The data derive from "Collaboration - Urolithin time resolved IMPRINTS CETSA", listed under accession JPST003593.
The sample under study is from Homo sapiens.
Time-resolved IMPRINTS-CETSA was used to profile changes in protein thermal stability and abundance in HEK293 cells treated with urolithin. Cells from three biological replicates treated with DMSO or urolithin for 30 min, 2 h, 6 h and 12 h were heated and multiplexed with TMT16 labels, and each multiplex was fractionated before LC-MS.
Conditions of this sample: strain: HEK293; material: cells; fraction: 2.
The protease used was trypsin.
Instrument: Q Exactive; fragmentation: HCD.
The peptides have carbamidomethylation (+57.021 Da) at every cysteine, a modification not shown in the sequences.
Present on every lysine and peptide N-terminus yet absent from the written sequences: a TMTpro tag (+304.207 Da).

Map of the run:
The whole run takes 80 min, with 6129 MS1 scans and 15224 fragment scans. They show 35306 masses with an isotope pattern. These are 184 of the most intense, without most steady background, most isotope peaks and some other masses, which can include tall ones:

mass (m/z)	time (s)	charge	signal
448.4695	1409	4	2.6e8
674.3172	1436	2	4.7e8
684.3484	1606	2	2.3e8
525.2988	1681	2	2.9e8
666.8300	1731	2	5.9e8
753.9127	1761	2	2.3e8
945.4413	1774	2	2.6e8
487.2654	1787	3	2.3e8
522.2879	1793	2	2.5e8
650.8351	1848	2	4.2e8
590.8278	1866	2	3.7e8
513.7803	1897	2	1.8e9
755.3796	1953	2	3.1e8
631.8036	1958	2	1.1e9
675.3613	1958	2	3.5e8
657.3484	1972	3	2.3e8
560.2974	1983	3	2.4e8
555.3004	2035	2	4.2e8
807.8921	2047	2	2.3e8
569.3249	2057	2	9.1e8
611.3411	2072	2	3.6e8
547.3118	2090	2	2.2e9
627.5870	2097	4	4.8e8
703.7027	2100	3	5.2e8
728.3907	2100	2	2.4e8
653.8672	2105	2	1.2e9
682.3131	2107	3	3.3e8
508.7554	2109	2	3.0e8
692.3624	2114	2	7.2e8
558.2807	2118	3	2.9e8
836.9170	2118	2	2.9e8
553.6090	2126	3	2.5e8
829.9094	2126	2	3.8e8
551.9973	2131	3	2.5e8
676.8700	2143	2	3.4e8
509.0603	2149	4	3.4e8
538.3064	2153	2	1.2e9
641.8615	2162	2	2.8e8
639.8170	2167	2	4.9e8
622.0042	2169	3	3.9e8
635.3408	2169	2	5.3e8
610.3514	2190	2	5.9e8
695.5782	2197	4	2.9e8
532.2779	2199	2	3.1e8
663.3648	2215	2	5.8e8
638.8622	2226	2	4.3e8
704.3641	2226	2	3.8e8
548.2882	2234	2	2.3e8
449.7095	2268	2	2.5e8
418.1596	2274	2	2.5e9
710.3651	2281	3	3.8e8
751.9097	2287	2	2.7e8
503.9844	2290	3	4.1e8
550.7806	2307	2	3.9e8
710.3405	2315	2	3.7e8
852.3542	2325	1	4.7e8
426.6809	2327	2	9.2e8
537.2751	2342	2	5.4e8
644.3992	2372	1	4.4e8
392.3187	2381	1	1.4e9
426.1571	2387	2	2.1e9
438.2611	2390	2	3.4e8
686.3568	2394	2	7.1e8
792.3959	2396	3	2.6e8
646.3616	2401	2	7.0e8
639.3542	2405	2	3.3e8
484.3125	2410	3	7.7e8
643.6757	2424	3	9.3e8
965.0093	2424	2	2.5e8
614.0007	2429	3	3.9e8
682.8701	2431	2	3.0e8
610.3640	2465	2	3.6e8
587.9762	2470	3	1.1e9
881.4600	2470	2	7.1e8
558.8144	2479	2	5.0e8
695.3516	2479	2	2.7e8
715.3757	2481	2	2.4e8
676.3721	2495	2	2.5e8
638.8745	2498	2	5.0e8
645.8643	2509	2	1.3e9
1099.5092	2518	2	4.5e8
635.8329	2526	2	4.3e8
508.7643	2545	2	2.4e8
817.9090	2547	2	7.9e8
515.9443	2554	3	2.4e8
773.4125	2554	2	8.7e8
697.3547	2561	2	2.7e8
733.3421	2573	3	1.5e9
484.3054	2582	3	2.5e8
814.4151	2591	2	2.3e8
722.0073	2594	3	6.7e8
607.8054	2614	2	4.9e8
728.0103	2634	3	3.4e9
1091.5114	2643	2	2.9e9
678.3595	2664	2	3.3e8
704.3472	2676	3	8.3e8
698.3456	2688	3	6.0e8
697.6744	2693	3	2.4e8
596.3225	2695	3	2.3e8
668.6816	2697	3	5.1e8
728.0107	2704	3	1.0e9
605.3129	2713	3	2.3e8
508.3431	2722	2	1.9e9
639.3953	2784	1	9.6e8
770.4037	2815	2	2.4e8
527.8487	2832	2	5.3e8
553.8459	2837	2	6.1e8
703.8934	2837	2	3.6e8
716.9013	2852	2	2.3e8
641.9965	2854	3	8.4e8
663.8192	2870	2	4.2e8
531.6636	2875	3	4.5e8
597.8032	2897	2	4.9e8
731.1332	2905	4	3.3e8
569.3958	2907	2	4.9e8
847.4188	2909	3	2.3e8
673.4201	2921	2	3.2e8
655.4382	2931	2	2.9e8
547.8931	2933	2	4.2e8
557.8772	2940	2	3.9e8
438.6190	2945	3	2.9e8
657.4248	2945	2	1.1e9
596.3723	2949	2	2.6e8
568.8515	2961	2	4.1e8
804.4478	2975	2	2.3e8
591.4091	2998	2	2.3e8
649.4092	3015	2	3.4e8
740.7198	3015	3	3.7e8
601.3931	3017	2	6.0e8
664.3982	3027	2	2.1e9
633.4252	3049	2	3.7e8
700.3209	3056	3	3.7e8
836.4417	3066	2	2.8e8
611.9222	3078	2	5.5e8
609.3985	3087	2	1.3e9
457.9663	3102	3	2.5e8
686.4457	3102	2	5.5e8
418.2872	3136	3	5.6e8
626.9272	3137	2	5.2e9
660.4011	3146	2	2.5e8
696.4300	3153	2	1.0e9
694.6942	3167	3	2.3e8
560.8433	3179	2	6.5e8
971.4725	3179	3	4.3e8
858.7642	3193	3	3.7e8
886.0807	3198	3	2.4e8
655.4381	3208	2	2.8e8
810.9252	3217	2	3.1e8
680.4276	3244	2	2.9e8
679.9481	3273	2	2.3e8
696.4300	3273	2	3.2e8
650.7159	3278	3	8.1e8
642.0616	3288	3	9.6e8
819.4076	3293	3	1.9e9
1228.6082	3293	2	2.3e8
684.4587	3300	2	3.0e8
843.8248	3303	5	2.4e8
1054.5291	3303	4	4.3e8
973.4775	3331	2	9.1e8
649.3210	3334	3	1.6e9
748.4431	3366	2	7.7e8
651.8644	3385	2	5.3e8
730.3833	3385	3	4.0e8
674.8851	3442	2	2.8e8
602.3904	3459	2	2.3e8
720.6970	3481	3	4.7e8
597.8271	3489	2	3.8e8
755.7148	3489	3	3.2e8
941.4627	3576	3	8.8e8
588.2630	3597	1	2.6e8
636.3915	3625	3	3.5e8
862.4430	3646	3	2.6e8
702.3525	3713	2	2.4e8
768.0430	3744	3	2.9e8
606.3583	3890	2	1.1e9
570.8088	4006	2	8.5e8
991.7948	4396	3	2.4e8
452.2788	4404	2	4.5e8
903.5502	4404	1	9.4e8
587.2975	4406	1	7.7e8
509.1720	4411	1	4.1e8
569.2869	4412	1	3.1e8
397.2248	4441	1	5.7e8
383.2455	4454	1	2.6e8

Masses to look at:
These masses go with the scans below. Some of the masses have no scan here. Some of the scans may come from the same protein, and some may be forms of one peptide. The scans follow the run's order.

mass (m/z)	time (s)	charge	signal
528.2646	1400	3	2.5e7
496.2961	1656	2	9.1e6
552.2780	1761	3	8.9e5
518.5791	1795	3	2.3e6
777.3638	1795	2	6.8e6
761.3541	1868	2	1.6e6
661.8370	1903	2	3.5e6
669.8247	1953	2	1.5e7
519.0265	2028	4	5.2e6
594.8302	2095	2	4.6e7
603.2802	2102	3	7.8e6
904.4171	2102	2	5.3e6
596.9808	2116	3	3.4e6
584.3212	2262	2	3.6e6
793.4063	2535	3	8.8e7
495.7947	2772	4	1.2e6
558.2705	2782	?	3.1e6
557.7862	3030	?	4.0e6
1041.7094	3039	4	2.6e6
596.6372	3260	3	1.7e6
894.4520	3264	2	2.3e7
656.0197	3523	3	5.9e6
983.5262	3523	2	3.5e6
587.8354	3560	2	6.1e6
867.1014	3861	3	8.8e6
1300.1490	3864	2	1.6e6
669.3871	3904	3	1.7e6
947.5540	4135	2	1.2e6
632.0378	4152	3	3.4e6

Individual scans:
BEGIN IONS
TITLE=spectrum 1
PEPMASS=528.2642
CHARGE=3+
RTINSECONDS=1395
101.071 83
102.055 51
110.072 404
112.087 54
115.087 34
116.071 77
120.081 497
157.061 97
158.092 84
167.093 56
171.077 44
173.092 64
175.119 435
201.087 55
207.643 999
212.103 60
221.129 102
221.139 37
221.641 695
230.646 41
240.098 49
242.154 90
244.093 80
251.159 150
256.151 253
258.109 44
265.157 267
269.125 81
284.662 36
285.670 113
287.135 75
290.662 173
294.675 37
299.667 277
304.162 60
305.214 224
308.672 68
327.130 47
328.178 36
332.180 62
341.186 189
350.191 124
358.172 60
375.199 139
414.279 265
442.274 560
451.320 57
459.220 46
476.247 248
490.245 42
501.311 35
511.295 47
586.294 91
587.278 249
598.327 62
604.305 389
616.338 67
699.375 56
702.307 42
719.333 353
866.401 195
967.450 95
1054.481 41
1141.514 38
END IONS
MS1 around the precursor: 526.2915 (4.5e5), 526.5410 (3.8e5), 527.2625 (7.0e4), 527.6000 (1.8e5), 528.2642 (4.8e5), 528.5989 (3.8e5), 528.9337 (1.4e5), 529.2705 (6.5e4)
Peak labels: 175.12 (y1) | 304.16 (y2) | 375.20 (y3) | 476.25 (y4) | 604.31 (y5) | 719.33 (y6) | 866.40 (y7) | 967.45 (y8) | 1054.48 (y9) | 1141.51 (y10) | 442.27 (b1) | 221.64 (b1++) | 265.16 (b2++) | 616.34 (b3) | 308.67 (b3++) | 490.25 (b6++) | 158.09 (y1-NH3) | 287.14 (y2-NH3) | 358.17 (y3-NH3) | 459.22 (y4-NH3) | 586.29 (y5-H2O) | 587.28 (y5-NH3) | 702.31 (y6-NH3) | 511.30 (b2-H2O) | 256.15 (b2-H2O++) | 598.33 (b3-H2O) | 299.67 (b3-H2O++) | 699.38 (b4-H2O) | 350.19 (b4-H2O++) | 414.28 (a1) | 501.31 (a2) | 173.09 (int(TA)) | 201.09 (int(AE)) | 244.09 (int(DQ)) | 101.07 (Q immonium) | 102.06 (E immonium) | 110.07 (H immonium) | 112.09 (R-NH3 immonium) | 120.08 (F immonium) | 305.21 (tag ion)
Match: HSSTFDQTAER
ID confidence: near certain, 99%
Alternative assignments: none close
Source protein: TSC22 domain family protein 2 (TSC22D2, O75157)

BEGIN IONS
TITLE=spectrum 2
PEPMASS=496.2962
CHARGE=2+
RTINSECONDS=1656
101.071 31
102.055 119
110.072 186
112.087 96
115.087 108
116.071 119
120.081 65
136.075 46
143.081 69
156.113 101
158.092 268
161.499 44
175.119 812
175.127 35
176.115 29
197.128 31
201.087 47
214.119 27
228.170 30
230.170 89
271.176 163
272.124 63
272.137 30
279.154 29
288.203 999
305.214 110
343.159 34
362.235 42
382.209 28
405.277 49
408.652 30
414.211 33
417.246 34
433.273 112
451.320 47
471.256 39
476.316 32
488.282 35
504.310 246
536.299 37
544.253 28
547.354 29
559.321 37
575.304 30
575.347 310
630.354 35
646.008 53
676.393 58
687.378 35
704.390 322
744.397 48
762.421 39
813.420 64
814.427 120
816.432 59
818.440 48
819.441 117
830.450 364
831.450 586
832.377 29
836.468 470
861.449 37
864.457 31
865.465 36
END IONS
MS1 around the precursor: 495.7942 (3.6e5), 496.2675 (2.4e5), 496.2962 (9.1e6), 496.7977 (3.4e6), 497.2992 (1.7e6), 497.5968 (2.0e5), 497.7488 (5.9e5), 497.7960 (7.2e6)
Peak labels: 175.12 (y1) | 288.20 (y2) | 417.25 (y3) | 488.28 (y4) | 559.32 (y5) | 630.35 (y6) | 362.24 (b1) | 433.27 (b2) | 504.31 (b3) | 575.35 (b4) | 704.39 (b5) | 158.09 (y1-NH3) | 271.18 (y2-NH3) | 471.26 (y4-NH3) | 405.28 (a2) | 476.32 (a3) | 547.35 (a4) | 676.39 (a5) | 115.09 (int(AA-CO)) | 143.08 (int(AA)) | 201.09 (int(AE)) | 214.12 (int(AAA)) | 272.12 (int(AAE)) | 343.16 (int(AAAE)) | 102.06 (E immonium) | 112.09 (R-NH3 immonium) | 305.21 (tag ion)
Match: GAAAEIR
ID confidence: near certain, 99%
Alternative assignments: none close
Source protein: Arpin (ARPIN, Q7Z6K5)

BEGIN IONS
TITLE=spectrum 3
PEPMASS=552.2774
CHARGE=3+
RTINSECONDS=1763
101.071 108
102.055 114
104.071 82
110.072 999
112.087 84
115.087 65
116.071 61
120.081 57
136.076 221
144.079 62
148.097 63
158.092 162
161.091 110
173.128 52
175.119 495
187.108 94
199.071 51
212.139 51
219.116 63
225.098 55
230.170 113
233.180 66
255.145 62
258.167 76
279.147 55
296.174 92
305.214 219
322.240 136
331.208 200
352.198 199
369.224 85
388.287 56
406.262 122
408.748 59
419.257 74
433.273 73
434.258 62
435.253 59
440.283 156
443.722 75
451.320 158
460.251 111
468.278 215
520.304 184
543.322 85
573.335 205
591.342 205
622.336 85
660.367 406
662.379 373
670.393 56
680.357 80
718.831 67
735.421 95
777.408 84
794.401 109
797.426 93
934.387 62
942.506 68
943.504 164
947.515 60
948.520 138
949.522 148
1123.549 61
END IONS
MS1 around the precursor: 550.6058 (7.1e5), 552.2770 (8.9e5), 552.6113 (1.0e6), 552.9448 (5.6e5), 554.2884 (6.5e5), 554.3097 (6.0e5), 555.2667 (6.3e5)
Peak labels: 175.12 (y1) | 331.21 (y3) | 460.25 (y4) | 573.34 (y5) | 660.37 (y6) | 797.43 (y7) | 468.28 (b1) | 158.09 (y1-NH3) | 1123.55 (y10-CH4SO) | 680.36 (b3-CH4SO) | 794.40 (b4-CH4SO) | 440.28 (a1) | 102.06 (E immonium) | 110.07 (H immonium) | 112.09 (R-NH3 immonium) | 136.08 (Y immonium) | 305.21 (tag ion)
Match: YM[+15.9949]ENHSIEGVR
ID confidence: near certain, 99%
Alternative assignments: none close
Source protein: Pre-mRNA-processing factor 39 (PRPF39, Q86UA1)

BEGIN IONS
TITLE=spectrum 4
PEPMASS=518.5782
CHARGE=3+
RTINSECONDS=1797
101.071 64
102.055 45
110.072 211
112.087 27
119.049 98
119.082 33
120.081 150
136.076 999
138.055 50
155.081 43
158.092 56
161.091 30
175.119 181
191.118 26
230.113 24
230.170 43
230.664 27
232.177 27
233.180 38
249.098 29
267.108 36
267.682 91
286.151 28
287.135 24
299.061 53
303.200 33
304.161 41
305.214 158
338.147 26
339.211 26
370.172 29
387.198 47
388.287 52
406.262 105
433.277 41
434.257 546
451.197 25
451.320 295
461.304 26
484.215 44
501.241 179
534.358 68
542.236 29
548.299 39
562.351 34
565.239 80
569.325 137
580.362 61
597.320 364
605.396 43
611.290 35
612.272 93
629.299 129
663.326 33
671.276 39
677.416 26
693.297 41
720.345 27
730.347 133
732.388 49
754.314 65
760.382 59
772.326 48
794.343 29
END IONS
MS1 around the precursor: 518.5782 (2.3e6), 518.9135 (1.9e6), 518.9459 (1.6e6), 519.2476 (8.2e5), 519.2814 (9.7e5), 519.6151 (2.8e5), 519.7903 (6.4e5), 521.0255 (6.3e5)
Peak labels: 175.12 (y1) | 304.16 (y2) | 451.20 (y3) | 565.24 (y4) | 693.30 (y5) | 794.34 (y6) | 434.26 (b1) | 597.32 (b2) | 760.38 (b3) | 158.09 (y1-NH3) | 286.15 (y2-H2O) | 287.14 (y2-NH3) | 387.20 (y3-CH4SO) | 501.24 (y4-CH4SO) | 629.30 (y5-CH4SO) | 338.15 (y5-H2O++) | 730.35 (y6-CH4SO) | 406.26 (a1) | 569.33 (a2) | 732.39 (a3) | 230.11 (int(TQ)) | 101.07 (Q immonium) | 102.06 (E immonium) | 112.09 (R-NH3 immonium) | 136.08 (Y immonium) | 305.21 (tag ion)
Match: EYYTQNM[+15.9949]ER
ID confidence: near certain, 99%
Alternative assignments: none close
Source protein: Pre-mRNA-splicing factor RBM22 (RBM22, Q9NW64)

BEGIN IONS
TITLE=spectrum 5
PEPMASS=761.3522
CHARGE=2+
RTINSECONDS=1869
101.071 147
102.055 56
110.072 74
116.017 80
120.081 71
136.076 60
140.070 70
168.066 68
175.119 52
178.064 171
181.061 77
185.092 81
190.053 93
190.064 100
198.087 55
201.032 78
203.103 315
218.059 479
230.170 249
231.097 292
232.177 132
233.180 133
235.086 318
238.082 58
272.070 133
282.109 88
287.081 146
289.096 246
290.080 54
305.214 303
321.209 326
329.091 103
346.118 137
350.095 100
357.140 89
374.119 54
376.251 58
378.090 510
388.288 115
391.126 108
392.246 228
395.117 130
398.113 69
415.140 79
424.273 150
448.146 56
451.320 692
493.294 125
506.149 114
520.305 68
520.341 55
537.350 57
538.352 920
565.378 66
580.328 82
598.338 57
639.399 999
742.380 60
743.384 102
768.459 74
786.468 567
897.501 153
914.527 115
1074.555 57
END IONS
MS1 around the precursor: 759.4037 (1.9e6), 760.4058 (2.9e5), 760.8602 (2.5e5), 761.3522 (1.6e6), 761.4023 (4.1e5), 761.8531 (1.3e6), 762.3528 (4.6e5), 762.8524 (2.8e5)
Peak labels: none
Match: unknown

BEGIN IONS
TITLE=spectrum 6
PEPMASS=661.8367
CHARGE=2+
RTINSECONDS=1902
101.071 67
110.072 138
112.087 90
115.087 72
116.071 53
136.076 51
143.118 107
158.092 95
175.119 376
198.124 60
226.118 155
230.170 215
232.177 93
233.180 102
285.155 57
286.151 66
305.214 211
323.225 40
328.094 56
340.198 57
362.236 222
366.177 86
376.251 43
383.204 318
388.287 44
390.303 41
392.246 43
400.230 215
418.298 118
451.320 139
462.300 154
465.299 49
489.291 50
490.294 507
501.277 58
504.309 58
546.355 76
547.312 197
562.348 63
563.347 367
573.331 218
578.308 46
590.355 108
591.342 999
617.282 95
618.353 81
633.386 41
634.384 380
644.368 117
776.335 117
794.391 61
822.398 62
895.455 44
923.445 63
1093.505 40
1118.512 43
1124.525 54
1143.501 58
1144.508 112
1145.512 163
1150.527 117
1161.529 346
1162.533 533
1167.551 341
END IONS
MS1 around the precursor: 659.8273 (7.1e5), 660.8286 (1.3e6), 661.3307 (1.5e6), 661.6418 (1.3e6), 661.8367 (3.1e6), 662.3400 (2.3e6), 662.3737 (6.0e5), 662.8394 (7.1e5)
Peak labels: 175.12 (y1) | 400.23 (y3) | 501.28 (y4) | 776.34 (y6) | 418.30 (b1) | 822.40 (b4) | 923.45 (b5) | 158.09 (y1-NH3) | 286.15 (y2-NH3) | 383.20 (y3-NH3) | 390.30 (a1) | 895.46 (a5) | 101.07 (Q immonium) | 112.09 (R-NH3 immonium) | 305.21 (tag ion)
Match: LEDCTPQR
ID confidence: near certain, 98%
Alternative assignments: none close
Source protein: Tetraspanin-6 (TSPAN6, O43657)

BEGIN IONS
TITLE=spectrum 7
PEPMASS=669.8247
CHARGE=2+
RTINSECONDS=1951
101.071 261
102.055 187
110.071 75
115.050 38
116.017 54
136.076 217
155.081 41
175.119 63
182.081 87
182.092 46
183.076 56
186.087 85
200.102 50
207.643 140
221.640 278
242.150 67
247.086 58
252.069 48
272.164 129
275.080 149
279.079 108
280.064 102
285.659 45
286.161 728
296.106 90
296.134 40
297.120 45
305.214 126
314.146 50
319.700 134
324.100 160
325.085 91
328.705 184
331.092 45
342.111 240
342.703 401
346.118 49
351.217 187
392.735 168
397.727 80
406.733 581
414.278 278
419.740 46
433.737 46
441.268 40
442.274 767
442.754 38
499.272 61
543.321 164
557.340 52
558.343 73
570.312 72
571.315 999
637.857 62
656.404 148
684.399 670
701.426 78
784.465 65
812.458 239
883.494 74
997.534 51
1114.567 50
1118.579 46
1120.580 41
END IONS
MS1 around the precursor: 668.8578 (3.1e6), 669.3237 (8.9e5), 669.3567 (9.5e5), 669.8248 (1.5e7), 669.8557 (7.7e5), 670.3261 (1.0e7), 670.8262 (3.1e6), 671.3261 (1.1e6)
Peak labels: none
Match: unknown

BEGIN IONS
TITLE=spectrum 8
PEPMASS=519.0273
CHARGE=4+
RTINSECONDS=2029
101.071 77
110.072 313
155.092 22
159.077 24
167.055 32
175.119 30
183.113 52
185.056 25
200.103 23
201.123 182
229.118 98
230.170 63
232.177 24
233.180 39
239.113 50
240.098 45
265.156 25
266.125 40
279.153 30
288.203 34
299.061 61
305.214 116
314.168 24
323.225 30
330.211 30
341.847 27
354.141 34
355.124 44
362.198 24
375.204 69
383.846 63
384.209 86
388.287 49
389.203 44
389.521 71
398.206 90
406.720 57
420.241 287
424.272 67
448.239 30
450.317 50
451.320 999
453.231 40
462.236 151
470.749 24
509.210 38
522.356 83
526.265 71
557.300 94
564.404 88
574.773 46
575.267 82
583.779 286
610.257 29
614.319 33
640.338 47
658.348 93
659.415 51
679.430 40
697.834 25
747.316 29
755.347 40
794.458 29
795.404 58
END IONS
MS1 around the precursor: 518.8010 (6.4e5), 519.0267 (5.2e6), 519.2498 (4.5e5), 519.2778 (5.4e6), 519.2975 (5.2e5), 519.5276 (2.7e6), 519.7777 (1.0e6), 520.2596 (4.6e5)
Peak labels: 451.32 (y1) | 564.40 (y2) | 679.43 (y3) | 794.46 (y4) | 420.24 (b1) | 557.30 (b2) | 279.15 (b2++) | 658.35 (b3) | 795.40 (b4) | 398.21 (b4++) | 462.24 (b5++) | 526.27 (b6++) | 583.78 (b7++) | 389.52 (b7+++) | 697.83 (b9++) | 755.35 (b10++) | 640.34 (b3-H2O) | 389.20 (b4-H2O++) | 453.23 (b5-H2O++) | 574.77 (b7-H2O++) | 575.27 (b7-NH3++) | 201.12 (int(DI-CO)) | 229.12 (int(DI)) | 239.11 (int(HT)) | 266.13 (int(HQ)) | 509.21 (int(HQQD)) | 101.07 (Q immonium) | 110.07 (H immonium) | 305.21 (tag ion)
Match: N[+0.9840]HTHQQDIDDLK
ID confidence: near certain, 99%
Alternative assignments: none close
Source protein: Protein max (MAX, P61244)

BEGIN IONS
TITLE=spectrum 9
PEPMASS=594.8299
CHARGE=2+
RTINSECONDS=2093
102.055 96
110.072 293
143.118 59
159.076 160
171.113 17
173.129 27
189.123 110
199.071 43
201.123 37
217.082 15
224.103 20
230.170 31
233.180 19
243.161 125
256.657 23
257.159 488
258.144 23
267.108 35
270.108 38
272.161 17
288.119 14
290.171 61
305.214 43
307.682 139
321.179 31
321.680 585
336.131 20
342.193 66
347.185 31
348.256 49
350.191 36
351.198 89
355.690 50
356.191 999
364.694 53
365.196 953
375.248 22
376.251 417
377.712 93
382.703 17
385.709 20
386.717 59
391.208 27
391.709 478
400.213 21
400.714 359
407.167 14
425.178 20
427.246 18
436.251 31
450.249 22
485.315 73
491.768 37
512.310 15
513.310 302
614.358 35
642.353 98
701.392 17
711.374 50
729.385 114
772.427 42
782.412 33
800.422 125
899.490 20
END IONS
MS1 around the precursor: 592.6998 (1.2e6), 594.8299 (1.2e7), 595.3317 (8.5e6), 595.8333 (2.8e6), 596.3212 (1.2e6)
Peak labels: 189.12 (y2) | 290.17 (y3) | 376.25 (b1) | 513.31 (b2) | 642.35 (b3) | 729.39 (b4) | 365.20 (b4++) | 800.42 (b5) | 400.71 (b5++) | 899.49 (b6) | 450.25 (b6++) | 171.11 (y2-H2O) | 272.16 (y3-H2O) | 711.37 (b4-H2O) | 356.19 (b4-H2O++) | 782.41 (b5-H2O) | 391.71 (b5-H2O++) | 491.77 (b7-H2O++) | 348.26 (a1) | 485.32 (a2) | 614.36 (a3) | 701.39 (a4) | 772.43 (a5) | 159.08 (int(SA)) | 173.13 (int(VT-CO)) | 199.07 (int(ES-H2O)) | 201.12 (int(VT)) | 217.08 (int(ES)) | 258.14 (int(SAV)) | 267.11 (int(HE)) | 270.11 (int(ESA-H2O)) | 288.12 (int(ESA)) | 425.18 (int(HESA)) | 102.06 (E immonium) | 110.07 (H immonium) | 305.21 (tag ion)
Match: AHESAVTGL
ID confidence: near certain, 99%
Alternative assignments: none close
Source protein: Pre-mRNA-processing factor 19 (PRPF19, Q9UMS4)

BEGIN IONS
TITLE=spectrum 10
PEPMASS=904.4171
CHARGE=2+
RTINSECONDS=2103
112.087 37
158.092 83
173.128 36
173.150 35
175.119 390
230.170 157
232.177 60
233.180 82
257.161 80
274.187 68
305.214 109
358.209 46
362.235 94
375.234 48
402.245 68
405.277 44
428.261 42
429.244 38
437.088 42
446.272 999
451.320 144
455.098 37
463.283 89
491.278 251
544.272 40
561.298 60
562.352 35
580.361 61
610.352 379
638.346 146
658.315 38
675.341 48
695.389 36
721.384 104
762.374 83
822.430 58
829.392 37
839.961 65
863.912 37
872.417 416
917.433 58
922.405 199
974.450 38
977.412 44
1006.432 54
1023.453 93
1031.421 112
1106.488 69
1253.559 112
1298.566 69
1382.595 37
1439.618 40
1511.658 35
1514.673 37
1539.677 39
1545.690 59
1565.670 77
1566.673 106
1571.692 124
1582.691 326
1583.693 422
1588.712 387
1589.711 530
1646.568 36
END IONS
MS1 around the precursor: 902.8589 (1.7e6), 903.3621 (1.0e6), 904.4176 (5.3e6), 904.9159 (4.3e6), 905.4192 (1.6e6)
Peak labels: 175.12 (y1) | 274.19 (y2) | 375.23 (y3) | 446.27 (y4) | 561.30 (y5) | 675.34 (y6) | 762.37 (y7) | 922.41 (y8) | 1023.45 (y9) | 362.24 (b1) | 491.28 (b2) | 638.35 (b3) | 158.09 (y1-NH3) | 257.16 (y2-NH3) | 358.21 (y3-NH3) | 428.26 (y4-H2O) | 429.24 (y4-NH3) | 544.27 (y5-NH3) | 658.32 (y6-NH3) | 1006.43 (y9-NH3) | 1106.49 (y10-CH4SO) | 1253.56 (y11-CH4SO) | 1382.60 (y12-CH4SO) | 721.38 (b4-CH4SO) | 822.43 (b5-CH4SO) | 1298.57 (b9-CH4SO) | 463.28 (a2) | 610.35 (a3) | 872.42 (precursor-CH4SO++) | 112.09 (R-NH3 immonium) | 305.21 (tag ion)
Match: GEFM[+15.9949]TCSNDATVR
ID confidence: near certain, 99%
Alternative assignments: none close
Source protein: WD repeat-containing protein 70 (WDR70, Q9NW82)

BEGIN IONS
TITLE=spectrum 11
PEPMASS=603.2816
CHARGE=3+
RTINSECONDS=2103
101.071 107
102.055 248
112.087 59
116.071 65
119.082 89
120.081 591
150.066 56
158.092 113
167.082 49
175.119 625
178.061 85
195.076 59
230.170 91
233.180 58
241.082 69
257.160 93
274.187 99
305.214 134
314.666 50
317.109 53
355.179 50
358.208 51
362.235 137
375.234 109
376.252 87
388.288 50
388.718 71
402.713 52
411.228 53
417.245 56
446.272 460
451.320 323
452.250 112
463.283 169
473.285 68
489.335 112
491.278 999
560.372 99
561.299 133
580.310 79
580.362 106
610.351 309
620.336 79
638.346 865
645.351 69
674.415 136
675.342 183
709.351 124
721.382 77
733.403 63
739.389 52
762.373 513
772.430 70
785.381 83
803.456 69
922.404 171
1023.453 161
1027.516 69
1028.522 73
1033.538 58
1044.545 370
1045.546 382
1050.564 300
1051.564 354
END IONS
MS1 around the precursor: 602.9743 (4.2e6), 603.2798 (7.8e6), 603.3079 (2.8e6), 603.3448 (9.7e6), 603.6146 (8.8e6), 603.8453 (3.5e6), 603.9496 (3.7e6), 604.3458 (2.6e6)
Same neutral mass as scan 10, in a different charge state and at about the same time. Recurring here: that scan's y2, y3, y4, y5, y6, y7, y8 and y9.
Peak labels: 175.12 (y1) | 274.19 (y2) | 375.23 (y3) | 446.27 (y4) | 561.30 (y5) | 675.34 (y6) | 762.37 (y7) | 922.40 (y8) | 1023.45 (y9) | 362.24 (b1) | 491.28 (b2) | 638.35 (b3) | 785.38 (b4) | 158.09 (y1-NH3) | 257.16 (y2-NH3) | 358.21 (y3-NH3) | 620.34 (b3-H2O) | 721.38 (b4-CH4SO) | 463.28 (a2) | 610.35 (a3) | 317.11 (int(SND)) | 102.06 (E immonium) | 112.09 (R-NH3 immonium) | 120.08 (F immonium) | 305.21 (tag ion)
Match: GEFM[+15.9949]TCSNDATVR
ID confidence: near certain, 99%
Alternative assignments: none close
Source protein: WD repeat-containing protein 70 (WDR70, Q9NW82)

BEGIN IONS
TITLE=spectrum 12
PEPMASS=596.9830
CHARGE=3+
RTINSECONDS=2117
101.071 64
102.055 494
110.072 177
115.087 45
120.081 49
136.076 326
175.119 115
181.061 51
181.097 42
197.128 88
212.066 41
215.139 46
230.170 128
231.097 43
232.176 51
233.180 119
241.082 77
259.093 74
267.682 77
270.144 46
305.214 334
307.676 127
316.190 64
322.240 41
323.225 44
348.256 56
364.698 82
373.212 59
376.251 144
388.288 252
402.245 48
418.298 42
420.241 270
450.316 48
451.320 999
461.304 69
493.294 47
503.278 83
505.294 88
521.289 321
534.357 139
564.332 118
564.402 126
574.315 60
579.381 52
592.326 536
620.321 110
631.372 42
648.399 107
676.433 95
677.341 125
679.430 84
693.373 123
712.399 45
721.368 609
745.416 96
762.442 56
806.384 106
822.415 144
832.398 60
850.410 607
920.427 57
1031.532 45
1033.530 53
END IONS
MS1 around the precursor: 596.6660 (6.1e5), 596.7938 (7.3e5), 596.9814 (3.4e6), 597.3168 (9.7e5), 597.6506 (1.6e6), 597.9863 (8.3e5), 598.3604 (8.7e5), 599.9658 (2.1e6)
Peak labels: 451.32 (y1) | 712.40 (y3) | 420.24 (b1) | 521.29 (b2) | 592.33 (b3) | 721.37 (b4) | 850.41 (b5) | 534.36 (y2-CH4SO) | 648.40 (y3-CH4SO) | 762.44 (y4-CH4SO) | 503.28 (b2-H2O) | 574.32 (b3-H2O) | 832.40 (b5-H2O) | 493.29 (a2) | 564.33 (a3) | 693.37 (a4) | 822.42 (a5) | 231.10 (int(EE-CO)) | 241.08 (int(EE-H2O)) | 259.09 (int(EE)) | 102.06 (E immonium) | 305.21 (tag ion)
Match: DTAEEINNM[+15.9949]K
ID confidence: likely, 75%
Alternative assignments: anything else - long shot, 25%
Source protein: BRCA1-associated protein (BRAP, Q7Z569), if the peptide is right

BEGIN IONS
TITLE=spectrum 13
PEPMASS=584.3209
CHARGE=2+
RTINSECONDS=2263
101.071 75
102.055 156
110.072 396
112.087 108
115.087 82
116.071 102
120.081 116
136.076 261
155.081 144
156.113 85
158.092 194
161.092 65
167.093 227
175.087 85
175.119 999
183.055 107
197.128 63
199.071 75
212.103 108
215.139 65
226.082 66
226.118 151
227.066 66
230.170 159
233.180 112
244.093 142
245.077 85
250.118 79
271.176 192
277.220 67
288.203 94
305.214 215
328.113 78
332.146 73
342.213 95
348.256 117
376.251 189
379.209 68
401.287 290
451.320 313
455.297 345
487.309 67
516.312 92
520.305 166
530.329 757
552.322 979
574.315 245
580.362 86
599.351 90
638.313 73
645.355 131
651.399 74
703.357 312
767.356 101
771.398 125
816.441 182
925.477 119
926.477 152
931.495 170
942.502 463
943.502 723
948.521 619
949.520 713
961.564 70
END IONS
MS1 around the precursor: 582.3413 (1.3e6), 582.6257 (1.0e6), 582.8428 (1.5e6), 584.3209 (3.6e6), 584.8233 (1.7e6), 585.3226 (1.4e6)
Peak labels: 175.12 (y1) | 288.20 (y2) | 401.29 (y3) | 530.33 (y4) | 645.36 (y5) | 376.25 (b1) | 638.31 (b3) | 767.36 (b4) | 158.09 (y1-NH3) | 271.18 (y2-NH3) | 574.32 (b3-CH4SO) | 703.36 (b4-CH4SO) | 816.44 (b5-CH4SO) | 348.26 (a1) | 552.32 (precursor-CH4SO++) | 102.06 (E immonium) | 112.09 (R-NH3 immonium) | 305.21 (tag ion)
Match: AM[+15.9949]DELLR
ID confidence: near certain, 99%
Alternative assignments: none close
Source protein: Cilia- and flagella-associated protein 58 (CFAP58, Q5T655) (or a close relative)

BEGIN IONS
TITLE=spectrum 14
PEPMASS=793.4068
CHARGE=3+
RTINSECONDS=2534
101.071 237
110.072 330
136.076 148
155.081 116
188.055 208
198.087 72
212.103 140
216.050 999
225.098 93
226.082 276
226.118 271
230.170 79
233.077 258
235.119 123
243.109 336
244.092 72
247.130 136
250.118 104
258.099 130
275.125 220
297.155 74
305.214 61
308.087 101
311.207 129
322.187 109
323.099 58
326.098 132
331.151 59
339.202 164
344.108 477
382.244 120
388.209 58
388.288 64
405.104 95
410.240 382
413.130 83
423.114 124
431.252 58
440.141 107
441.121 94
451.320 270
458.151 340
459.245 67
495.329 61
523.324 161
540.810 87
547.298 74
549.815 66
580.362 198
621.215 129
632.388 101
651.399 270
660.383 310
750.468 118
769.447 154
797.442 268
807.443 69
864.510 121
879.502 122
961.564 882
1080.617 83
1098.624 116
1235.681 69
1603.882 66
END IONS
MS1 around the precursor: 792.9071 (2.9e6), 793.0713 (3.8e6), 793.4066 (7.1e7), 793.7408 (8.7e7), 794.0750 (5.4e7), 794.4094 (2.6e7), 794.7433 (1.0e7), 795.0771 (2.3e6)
Peak labels: none
Match: no reliable match

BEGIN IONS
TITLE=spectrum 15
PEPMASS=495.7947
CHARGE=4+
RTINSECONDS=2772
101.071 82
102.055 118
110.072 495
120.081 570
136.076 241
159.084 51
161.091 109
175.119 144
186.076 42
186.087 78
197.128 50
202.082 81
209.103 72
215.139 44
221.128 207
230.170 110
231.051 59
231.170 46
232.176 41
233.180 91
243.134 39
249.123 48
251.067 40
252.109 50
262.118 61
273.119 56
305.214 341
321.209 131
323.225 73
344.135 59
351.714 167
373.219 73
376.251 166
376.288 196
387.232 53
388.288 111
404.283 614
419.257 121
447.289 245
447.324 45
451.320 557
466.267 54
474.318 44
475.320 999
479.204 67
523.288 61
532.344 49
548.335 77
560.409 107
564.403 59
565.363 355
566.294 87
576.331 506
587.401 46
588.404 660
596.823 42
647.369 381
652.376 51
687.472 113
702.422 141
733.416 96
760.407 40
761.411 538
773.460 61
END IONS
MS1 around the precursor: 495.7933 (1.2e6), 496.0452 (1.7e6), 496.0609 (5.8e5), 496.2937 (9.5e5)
Peak labels: 451.32 (y1) | 565.36 (y2) | 702.42 (y3) | 351.71 (y3++) | 773.46 (y4) | 387.23 (y4++) | 466.27 (y6++) | 523.29 (y7++) | 596.82 (y8++) | 404.28 (b1) | 475.32 (b2) | 588.40 (b3) | 687.47 (b4) | 548.34 (y2-NH3) | 376.29 (a1) | 447.32 (a2) | 560.41 (a3) | 202.08 (int(NS)) | 209.10 (int(AH)) | 221.13 (int(TF-CO)) | 249.12 (int(TF)) | 252.11 (int(HN)) | 262.12 (int(FN)) | 273.12 (int(NSA)) | 110.07 (H immonium) | 120.08 (F immonium) | 305.21 (tag ion)
Match: VALVTFNSAAHNK
ID confidence: near certain, 99%
Alternative assignments: none close
Source protein: Cullin-associated NEDD8-dissociated protein 1 (CAND1, Q86VP6)

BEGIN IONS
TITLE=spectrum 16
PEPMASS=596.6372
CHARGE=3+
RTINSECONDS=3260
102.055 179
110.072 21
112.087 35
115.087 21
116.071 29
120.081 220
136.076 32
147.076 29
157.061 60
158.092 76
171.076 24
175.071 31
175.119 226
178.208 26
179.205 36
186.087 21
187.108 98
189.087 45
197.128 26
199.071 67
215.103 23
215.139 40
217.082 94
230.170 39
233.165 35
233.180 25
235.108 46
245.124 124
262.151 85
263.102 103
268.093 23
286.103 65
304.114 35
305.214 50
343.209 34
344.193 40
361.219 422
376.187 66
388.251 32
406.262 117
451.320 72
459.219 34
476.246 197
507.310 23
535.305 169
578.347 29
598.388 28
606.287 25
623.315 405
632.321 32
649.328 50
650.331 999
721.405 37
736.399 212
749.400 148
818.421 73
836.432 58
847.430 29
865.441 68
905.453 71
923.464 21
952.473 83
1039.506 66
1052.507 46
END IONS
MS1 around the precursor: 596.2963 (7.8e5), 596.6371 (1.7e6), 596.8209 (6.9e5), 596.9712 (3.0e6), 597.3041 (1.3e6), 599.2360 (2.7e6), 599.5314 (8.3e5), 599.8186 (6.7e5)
Peak labels: 175.12 (y1) | 262.15 (y2) | 361.22 (y3) | 476.25 (y4) | 623.32 (y5) | 736.40 (y6) | 865.44 (y7) | 952.47 (y8) | 1039.51 (y9) | 406.26 (b1) | 535.31 (b2) | 650.33 (b3) | 749.40 (b4) | 836.43 (b5) | 923.46 (b6) | 1052.51 (b7) | 158.09 (y1-NH3) | 245.12 (y2-NH3) | 343.21 (y3-H2O) | 344.19 (y3-NH3) | 459.22 (y4-NH3) | 606.29 (y5-NH3) | 847.43 (y7-H2O) | 632.32 (b3-H2O) | 818.42 (b5-H2O) | 905.45 (b6-H2O) | 507.31 (a2) | 721.41 (a4) | 147.08 (int(SS-CO)) | 157.06 (int(SS-H2O)) | 175.07 (int(SS)) | 187.11 (int(VS)) | 189.09 (int(SE-CO)) | 199.07 (int(SE-H2O)) | 215.10 (int(DV)) | 217.08 (int(SE)) | 235.11 (int(FD-CO)) | 263.10 (int(FD)) | 286.10 (int(SSE-H2O)) | 304.11 (int(SSE)) | 376.19 (int(IFD)) | 102.06 (E immonium) | 112.09 (R-NH3 immonium) | 120.08 (F immonium) | 305.21 (tag ion)
Match: TEDVSSEIFDVSR
ID confidence: near certain, 99%
Alternative assignments: none close
Source protein: TSC22 domain family protein 2 (TSC22D2, O75157)

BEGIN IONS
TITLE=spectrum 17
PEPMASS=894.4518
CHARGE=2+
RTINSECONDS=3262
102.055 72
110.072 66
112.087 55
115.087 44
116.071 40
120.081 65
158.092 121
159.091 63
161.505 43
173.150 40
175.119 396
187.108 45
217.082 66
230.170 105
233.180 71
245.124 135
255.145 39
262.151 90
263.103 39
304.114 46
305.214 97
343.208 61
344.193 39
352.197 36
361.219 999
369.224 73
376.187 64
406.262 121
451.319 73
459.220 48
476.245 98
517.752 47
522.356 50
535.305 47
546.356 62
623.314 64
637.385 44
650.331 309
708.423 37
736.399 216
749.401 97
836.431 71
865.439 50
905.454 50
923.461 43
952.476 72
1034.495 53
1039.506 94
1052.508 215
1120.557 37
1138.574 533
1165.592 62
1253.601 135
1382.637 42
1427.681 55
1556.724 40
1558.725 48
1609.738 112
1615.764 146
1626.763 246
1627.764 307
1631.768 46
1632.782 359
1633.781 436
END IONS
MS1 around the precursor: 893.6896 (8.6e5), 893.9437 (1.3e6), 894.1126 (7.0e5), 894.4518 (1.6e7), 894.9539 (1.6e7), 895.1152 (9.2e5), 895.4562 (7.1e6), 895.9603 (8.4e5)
The same neutral mass as scan 16, in a different charge state and at about the same time. Recurring here: scan 16's y2, y3, y4, y5, y6, y7, y8 and y9.
Peak labels: 175.12 (y1) | 262.15 (y2) | 361.22 (y3) | 476.25 (y4) | 623.31 (y5) | 736.40 (y6) | 865.44 (y7) | 952.48 (y8) | 1039.51 (y9) | 1138.57 (y10) | 1253.60 (y11) | 1382.64 (y12) | 406.26 (b1) | 535.31 (b2) | 650.33 (b3) | 749.40 (b4) | 836.43 (b5) | 923.46 (b6) | 1052.51 (b7) | 1165.59 (b8) | 1427.68 (b10) | 158.09 (y1-NH3) | 245.12 (y2-NH3) | 343.21 (y3-H2O) | 344.19 (y3-NH3) | 459.22 (y4-NH3) | 1120.56 (y10-H2O) | 905.45 (b6-H2O) | 1034.50 (b7-H2O) | 187.11 (int(VS)) | 217.08 (int(SE)) | 263.10 (int(FD)) | 304.11 (int(SSE)) | 376.19 (int(IFD)) | 102.06 (E immonium) | 112.09 (R-NH3 immonium) | 120.08 (F immonium) | 305.21 (tag ion)
Match: TEDVSSEIFDVSR
ID confidence: near certain, 99%
Alternative assignments: none close
Source protein: TSC22 domain family protein 2 (TSC22D2, O75157)

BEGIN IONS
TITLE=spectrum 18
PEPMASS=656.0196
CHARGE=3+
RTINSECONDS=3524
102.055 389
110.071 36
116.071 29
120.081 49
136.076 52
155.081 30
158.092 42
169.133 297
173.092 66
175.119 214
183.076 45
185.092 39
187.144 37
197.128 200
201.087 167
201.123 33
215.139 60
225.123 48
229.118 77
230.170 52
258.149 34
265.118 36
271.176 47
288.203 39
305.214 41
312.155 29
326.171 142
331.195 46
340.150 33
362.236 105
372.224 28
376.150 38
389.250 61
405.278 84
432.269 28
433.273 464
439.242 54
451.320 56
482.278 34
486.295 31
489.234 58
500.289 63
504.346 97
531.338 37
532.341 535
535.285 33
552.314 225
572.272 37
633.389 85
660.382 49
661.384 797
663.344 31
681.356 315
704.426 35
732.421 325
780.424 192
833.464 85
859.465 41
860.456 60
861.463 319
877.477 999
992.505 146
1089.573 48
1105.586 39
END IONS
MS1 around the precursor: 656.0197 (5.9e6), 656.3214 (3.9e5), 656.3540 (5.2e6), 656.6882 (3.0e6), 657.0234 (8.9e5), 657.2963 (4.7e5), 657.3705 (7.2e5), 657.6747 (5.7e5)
Peak labels: 175.12 (y1) | 288.20 (y2) | 389.25 (y3) | 552.31 (y4) | 681.36 (y5) | 780.42 (y6) | 877.48 (y7) | 439.24 (y7++) | 992.51 (y8) | 1105.59 (y9) | 362.24 (b1) | 433.27 (b2) | 532.34 (b3) | 661.38 (b4) | 732.42 (b5) | 861.46 (b6) | 1089.57 (b8) | 158.09 (y1-NH3) | 271.18 (y2-NH3) | 372.22 (y3-NH3) | 535.29 (y4-NH3) | 663.34 (y5-H2O) | 859.47 (y7-H2O) | 860.46 (y7-NH3) | 405.28 (a2) | 504.35 (a3) | 633.39 (a4) | 704.43 (a5) | 833.46 (a6) | 169.13 (int(PV-CO)) | 173.09 (int(EA-CO)) | 183.08 (int(EA-H2O)) | 187.14 (int(TL-CO)) | 197.13 (int(PV)) | 201.09 (int(EA)) | 201.12 (int(VE-CO)) | 215.14 (int(TL)) | 229.12 (int(VE)) | 265.12 (int(YT)) | 312.16 (int(DPV)) | 326.17 (int(LDP)) | 489.23 (int(PVEY)) | 102.06 (E immonium) | 136.08 (Y immonium) | 305.21 (tag ion)
Match: GAVEAELDPVEYTLR
ID confidence: near certain, 99%
Alternative assignments: none close
Source protein: Ribonuclease P protein subunit p20 (POP7, O75817)

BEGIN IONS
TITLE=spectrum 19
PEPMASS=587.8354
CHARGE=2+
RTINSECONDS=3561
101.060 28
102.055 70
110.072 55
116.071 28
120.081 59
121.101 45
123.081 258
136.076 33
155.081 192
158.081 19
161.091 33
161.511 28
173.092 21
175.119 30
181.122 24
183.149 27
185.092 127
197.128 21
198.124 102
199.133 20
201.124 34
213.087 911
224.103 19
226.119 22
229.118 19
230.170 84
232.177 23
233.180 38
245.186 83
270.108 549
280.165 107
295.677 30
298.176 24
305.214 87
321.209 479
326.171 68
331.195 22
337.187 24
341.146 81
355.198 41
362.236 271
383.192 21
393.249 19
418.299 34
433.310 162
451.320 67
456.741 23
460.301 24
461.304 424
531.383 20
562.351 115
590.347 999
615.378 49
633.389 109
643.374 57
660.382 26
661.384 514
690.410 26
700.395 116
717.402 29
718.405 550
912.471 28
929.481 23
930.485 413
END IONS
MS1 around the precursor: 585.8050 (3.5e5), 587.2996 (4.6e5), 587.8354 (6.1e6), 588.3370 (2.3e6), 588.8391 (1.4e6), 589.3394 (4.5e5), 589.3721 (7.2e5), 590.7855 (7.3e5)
Peak labels: 245.19 (y2) | 362.24 (b1) | 461.30 (b2) | 590.35 (b3) | 661.38 (b4) | 718.41 (b5) | 930.49 (b7) | 643.37 (b4-H2O) | 700.40 (b5-H2O) | 912.47 (b7-H2O) | 433.31 (a2) | 562.35 (a3) | 633.39 (a4) | 690.41 (a5) | 155.08 (int(GP)) | 185.09 (int(PD-CO)) | 201.12 (int(VE-CO)) | 213.09 (int(PD)) | 226.12 (int(AGP)) | 229.12 (int(VE)) | 270.11 (int(GPD)) | 326.17 (int(PDL)) | 341.15 (int(AGPD)) | 383.19 (int(GPDL)) | 102.06 (E immonium) | 305.21 (tag ion)
Match: GVEAGPDLL
ID confidence: near certain, 99%
Alternative assignments: none close
Source protein: Isoform 3 of Heterogeneous nuclear ribonucleoprotein Q (SYNCRIP, O60506-3) (or a close relative)

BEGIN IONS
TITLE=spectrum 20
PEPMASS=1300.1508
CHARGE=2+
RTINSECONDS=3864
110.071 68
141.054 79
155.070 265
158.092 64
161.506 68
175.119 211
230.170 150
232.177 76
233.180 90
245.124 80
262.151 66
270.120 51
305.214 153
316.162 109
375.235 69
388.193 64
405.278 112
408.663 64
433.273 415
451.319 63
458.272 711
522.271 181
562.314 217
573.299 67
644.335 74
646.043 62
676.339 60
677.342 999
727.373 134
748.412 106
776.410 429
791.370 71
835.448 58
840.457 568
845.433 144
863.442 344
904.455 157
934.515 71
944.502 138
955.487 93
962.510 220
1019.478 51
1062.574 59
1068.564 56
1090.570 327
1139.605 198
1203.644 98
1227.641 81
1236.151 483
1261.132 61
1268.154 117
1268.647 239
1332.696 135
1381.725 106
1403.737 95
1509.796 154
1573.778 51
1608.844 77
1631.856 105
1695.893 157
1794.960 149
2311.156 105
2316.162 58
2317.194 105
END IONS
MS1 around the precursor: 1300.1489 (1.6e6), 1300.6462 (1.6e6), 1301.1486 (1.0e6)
Peak labels: 175.12 (y1) | 262.15 (y2) | 375.24 (y3) | 522.27 (y4) | 433.27 (b1) | 562.31 (b2) | 677.34 (b3) | 776.41 (b4) | 863.44 (b5) | 962.51 (b6) | 1090.57 (b7) | 1203.64 (b8) | 1332.70 (b9) | 1403.74 (b10) | 1631.86 (b12) | 158.09 (y1-NH3) | 245.12 (y2-NH3) | 458.27 (y4-CH4SO) | 573.30 (y5-CH4SO) | 644.34 (y6-CH4SO) | 791.37 (y7-CH4SO) | 904.46 (y8-CH4SO) | 1019.48 (y9-CH4SO) | 1573.78 (y14-CH4SO) | 845.43 (b5-H2O) | 944.50 (b6-H2O) | 405.28 (a1) | 748.41 (a4) | 835.45 (a5) | 934.52 (a6) | 1062.57 (a7) | 1268.15 (precursor-CH4SO++) | 305.21 (tag ion) | 1268.65 (precursor-CH4SO++ 13C)
Match: QEDVSVQLEALDIM[+15.9949]ADM[+15.9949]LSR
ID confidence: near certain, 99%
Alternative assignments: none close
Source protein: Cullin-associated NEDD8-dissociated protein 1 (CAND1, Q86VP6)

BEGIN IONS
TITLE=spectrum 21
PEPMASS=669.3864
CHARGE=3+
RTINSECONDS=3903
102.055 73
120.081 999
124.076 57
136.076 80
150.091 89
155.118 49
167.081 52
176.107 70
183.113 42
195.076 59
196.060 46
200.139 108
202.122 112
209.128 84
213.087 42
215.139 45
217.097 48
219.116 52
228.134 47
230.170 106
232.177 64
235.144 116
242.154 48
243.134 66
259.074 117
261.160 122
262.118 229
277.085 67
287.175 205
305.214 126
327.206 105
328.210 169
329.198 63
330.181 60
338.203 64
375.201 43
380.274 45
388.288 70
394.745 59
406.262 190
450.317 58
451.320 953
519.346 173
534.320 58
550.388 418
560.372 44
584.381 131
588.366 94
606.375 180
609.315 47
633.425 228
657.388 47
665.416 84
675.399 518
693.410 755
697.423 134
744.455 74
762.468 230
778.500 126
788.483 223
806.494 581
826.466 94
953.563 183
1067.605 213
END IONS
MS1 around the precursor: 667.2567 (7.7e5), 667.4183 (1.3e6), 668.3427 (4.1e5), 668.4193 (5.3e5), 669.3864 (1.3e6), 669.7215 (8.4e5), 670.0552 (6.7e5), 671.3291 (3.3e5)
Peak labels: 451.32 (y1) | 550.39 (y2) | 697.42 (y3) | 826.47 (y4) | 406.26 (b1) | 519.35 (b2) | 606.38 (b3) | 693.41 (b4) | 806.49 (b5) | 953.56 (b6) | 1067.61 (b7) | 633.43 (y3-CH4SO) | 762.47 (y4-CH4SO) | 588.37 (b3-H2O) | 675.40 (b4-H2O) | 788.48 (b5-H2O) | 665.42 (a4) | 778.50 (a5) | 200.14 (int(NI-CO)) | 215.14 (int(IE-CO)) | 228.13 (int(NI)) | 243.13 (int(IE)) | 259.07 (int(EM[+15.9949]-H2O)) | 261.16 (int(IF)) | 262.12 (int(FN)) | 277.09 (int(EM[+15.9949])) | 375.20 (int(IFN)) | 102.06 (E immonium) | 120.08 (F immonium) | 305.21 (tag ion)
Match: TLSSIFNIEM[+15.9949]VK
ID confidence: near certain, 99%
Alternative assignments: none close
Source protein: ATP synthase mitochondrial F1 complex assembly factor 1 (ATPAF1, Q5TC12)

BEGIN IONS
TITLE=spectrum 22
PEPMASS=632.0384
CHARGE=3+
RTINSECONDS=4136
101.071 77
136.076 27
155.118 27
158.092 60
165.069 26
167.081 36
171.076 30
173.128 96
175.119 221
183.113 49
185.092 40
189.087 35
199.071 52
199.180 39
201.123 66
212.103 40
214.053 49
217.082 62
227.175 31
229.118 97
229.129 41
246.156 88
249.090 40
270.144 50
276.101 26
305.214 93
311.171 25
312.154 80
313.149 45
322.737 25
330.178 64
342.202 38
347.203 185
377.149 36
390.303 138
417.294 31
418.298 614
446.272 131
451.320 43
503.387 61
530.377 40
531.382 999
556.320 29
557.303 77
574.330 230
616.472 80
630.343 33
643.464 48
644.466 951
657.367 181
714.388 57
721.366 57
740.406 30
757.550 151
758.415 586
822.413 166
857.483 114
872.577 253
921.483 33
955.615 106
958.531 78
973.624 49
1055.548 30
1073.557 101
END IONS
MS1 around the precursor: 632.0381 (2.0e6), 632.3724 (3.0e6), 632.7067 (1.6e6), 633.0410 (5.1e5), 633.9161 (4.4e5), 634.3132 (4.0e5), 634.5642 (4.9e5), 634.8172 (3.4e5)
Peak labels: 175.12 (y1) | 246.16 (y2) | 347.20 (y3) | 446.27 (y4) | 574.33 (y5) | 721.37 (y6) | 822.41 (y7) | 921.48 (y8) | 418.30 (b1) | 531.38 (b2) | 644.47 (b3) | 757.55 (b4) | 872.58 (b5) | 973.62 (b6) | 158.09 (y1-NH3) | 229.13 (y2-NH3) | 330.18 (y3-NH3) | 556.32 (y5-H2O) | 557.30 (y5-NH3) | 657.37 (y6-CH4SO) | 758.42 (y7-CH4SO) | 857.48 (y8-CH4SO) | 958.53 (y9-CH4SO) | 1073.56 (y10-CH4SO) | 955.62 (b6-H2O) | 390.30 (a1) | 503.39 (a2) | 616.47 (a3) | 173.13 (int(TV-CO)) | 183.11 (int(TV-H2O)) | 189.09 (int(DT-CO)) | 199.07 (int(DT-H2O)) | 199.18 (int(LL-CO)) | 201.12 (int(TV)) | 217.08 (int(DT)) | 227.18 (int(LL)) | 229.12 (int(LD)) | 249.09 (int(TM[+15.9949])) | 276.10 (int(M[+15.9949]Q)) | 342.20 (int(LLD)) | 377.15 (int(TM[+15.9949]Q)) | 101.07 (Q immonium) | 305.21 (tag ion)
Match: LLLLDTVTM[+15.9949]QVTAR
ID confidence: near certain, 99%
Alternative assignments: none close
Source protein: Coatomer subunit gamma-1 (COPG1, Q9Y678)

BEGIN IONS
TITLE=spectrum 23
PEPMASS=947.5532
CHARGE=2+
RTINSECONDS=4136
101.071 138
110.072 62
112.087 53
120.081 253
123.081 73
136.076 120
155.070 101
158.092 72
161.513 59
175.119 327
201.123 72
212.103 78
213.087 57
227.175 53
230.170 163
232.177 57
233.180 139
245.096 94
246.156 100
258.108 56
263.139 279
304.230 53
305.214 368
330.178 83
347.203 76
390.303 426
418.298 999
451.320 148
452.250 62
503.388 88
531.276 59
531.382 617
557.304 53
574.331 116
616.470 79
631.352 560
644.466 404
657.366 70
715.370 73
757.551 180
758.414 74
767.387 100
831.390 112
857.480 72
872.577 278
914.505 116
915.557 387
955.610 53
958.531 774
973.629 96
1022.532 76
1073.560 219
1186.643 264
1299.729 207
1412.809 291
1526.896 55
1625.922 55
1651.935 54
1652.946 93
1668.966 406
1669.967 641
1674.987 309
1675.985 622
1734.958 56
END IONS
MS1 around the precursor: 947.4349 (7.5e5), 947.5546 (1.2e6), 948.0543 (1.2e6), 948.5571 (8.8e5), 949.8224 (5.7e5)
Same neutral mass as scan 22, in a different charge state and at about the same time. Recurring here: that scan's b3, b4, b5, b6, y1, y2, y3 and y5.
Peak labels: 175.12 (y1) | 246.16 (y2) | 347.20 (y3) | 574.33 (y5) | 1022.53 (y9) | 418.30 (b1) | 531.38 (b2) | 644.47 (b3) | 757.55 (b4) | 872.58 (b5) | 973.63 (b6) | 158.09 (y1-NH3) | 330.18 (y3-NH3) | 557.30 (y5-NH3) | 657.37 (y6-CH4SO) | 758.41 (y7-CH4SO) | 857.48 (y8-CH4SO) | 958.53 (y9-CH4SO) | 1073.56 (y10-CH4SO) | 1186.64 (y11-CH4SO) | 1299.73 (y12-CH4SO) | 1412.81 (y13-CH4SO) | 955.61 (b6-H2O) | 390.30 (a1) | 503.39 (a2) | 616.47 (a3) | 915.56 (precursor-CH4SO++) | 101.07 (Q immonium) | 112.09 (R-NH3 immonium) | 305.21 (tag ion)
Match: LLLLDTVTM[+15.9949]QVTAR
ID confidence: near certain, 99%
Alternative assignments: none close
Source protein: Coatomer subunit gamma-1 (COPG1, Q9Y678)

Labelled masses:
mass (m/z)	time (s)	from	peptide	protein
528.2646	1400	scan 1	HSSTFDQTAER	TSC22D2
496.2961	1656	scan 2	GAAAEIR	ARPIN
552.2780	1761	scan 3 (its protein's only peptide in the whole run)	YM[+15.9949]ENHSIEGVR	PRPF39 (rests on one peptide)
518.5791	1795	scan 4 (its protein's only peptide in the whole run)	EYYTQNM[+15.9949]ER	RBM22 (rests on one peptide)
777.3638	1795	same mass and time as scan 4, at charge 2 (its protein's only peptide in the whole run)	EYYTQNM[+15.9949]ER	RBM22 (rests on one peptide)
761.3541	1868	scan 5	not assigned	-
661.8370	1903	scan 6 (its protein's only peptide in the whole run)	LEDCTPQR	TSPAN6 (rests on one peptide)
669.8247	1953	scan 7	not assigned	-
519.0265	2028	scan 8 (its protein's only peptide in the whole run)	N[+0.9840]HTHQQDIDDLK	MAX (rests on one peptide)
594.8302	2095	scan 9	AHESAVTGL	PRPF19
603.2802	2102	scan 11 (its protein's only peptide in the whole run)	GEFM[+15.9949]TCSNDATVR	WDR70 (rests on one peptide)
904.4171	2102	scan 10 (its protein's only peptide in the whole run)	GEFM[+15.9949]TCSNDATVR	WDR70 (rests on one peptide)
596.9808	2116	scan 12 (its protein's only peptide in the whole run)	DTAEEINNM[+15.9949]K (uncertain)	BRAP, if the peptide is right (rests on one peptide)
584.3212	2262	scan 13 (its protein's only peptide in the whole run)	AM[+15.9949]DELLR	CFAP58 (or a close relative) (rests on one peptide)
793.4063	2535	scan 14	not assigned	-
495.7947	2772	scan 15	VALVTFNSAAHNK	CAND1
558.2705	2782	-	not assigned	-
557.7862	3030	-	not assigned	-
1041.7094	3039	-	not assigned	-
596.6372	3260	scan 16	TEDVSSEIFDVSR	TSC22D2
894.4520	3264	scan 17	TEDVSSEIFDVSR	TSC22D2
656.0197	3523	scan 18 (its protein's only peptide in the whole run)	GAVEAELDPVEYTLR	POP7 (rests on one peptide)
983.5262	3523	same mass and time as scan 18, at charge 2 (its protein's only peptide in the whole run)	GAVEAELDPVEYTLR	POP7 (rests on one peptide)
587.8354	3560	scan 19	GVEAGPDLL	SYNCRIP (or a close relative)
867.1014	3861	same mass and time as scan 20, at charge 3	QEDVSVQLEALDIM[+15.9949]ADM[+15.9949]LSR	CAND1
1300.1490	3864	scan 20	QEDVSVQLEALDIM[+15.9949]ADM[+15.9949]LSR	CAND1
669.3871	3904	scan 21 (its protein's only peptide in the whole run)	TLSSIFNIEM[+15.9949]VK	ATPAF1 (rests on one peptide)
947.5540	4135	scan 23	LLLLDTVTM[+15.9949]QVTAR	COPG1
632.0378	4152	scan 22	LLLLDTVTM[+15.9949]QVTAR	COPG1

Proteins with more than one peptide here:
- Scans 1, 16 and 17: 2 peptides of TSC22 domain family protein 2 (TSC22D2, O75157). These scans cover residues 41-53 and 204-214 of its 780 residues.
- Scans 15 and 20: 2 peptides of Cullin-associated NEDD8-dissociated protein 1 (CAND1, Q86VP6). These scans cover residues 145-164 and 1025-1037 of its 1230 residues.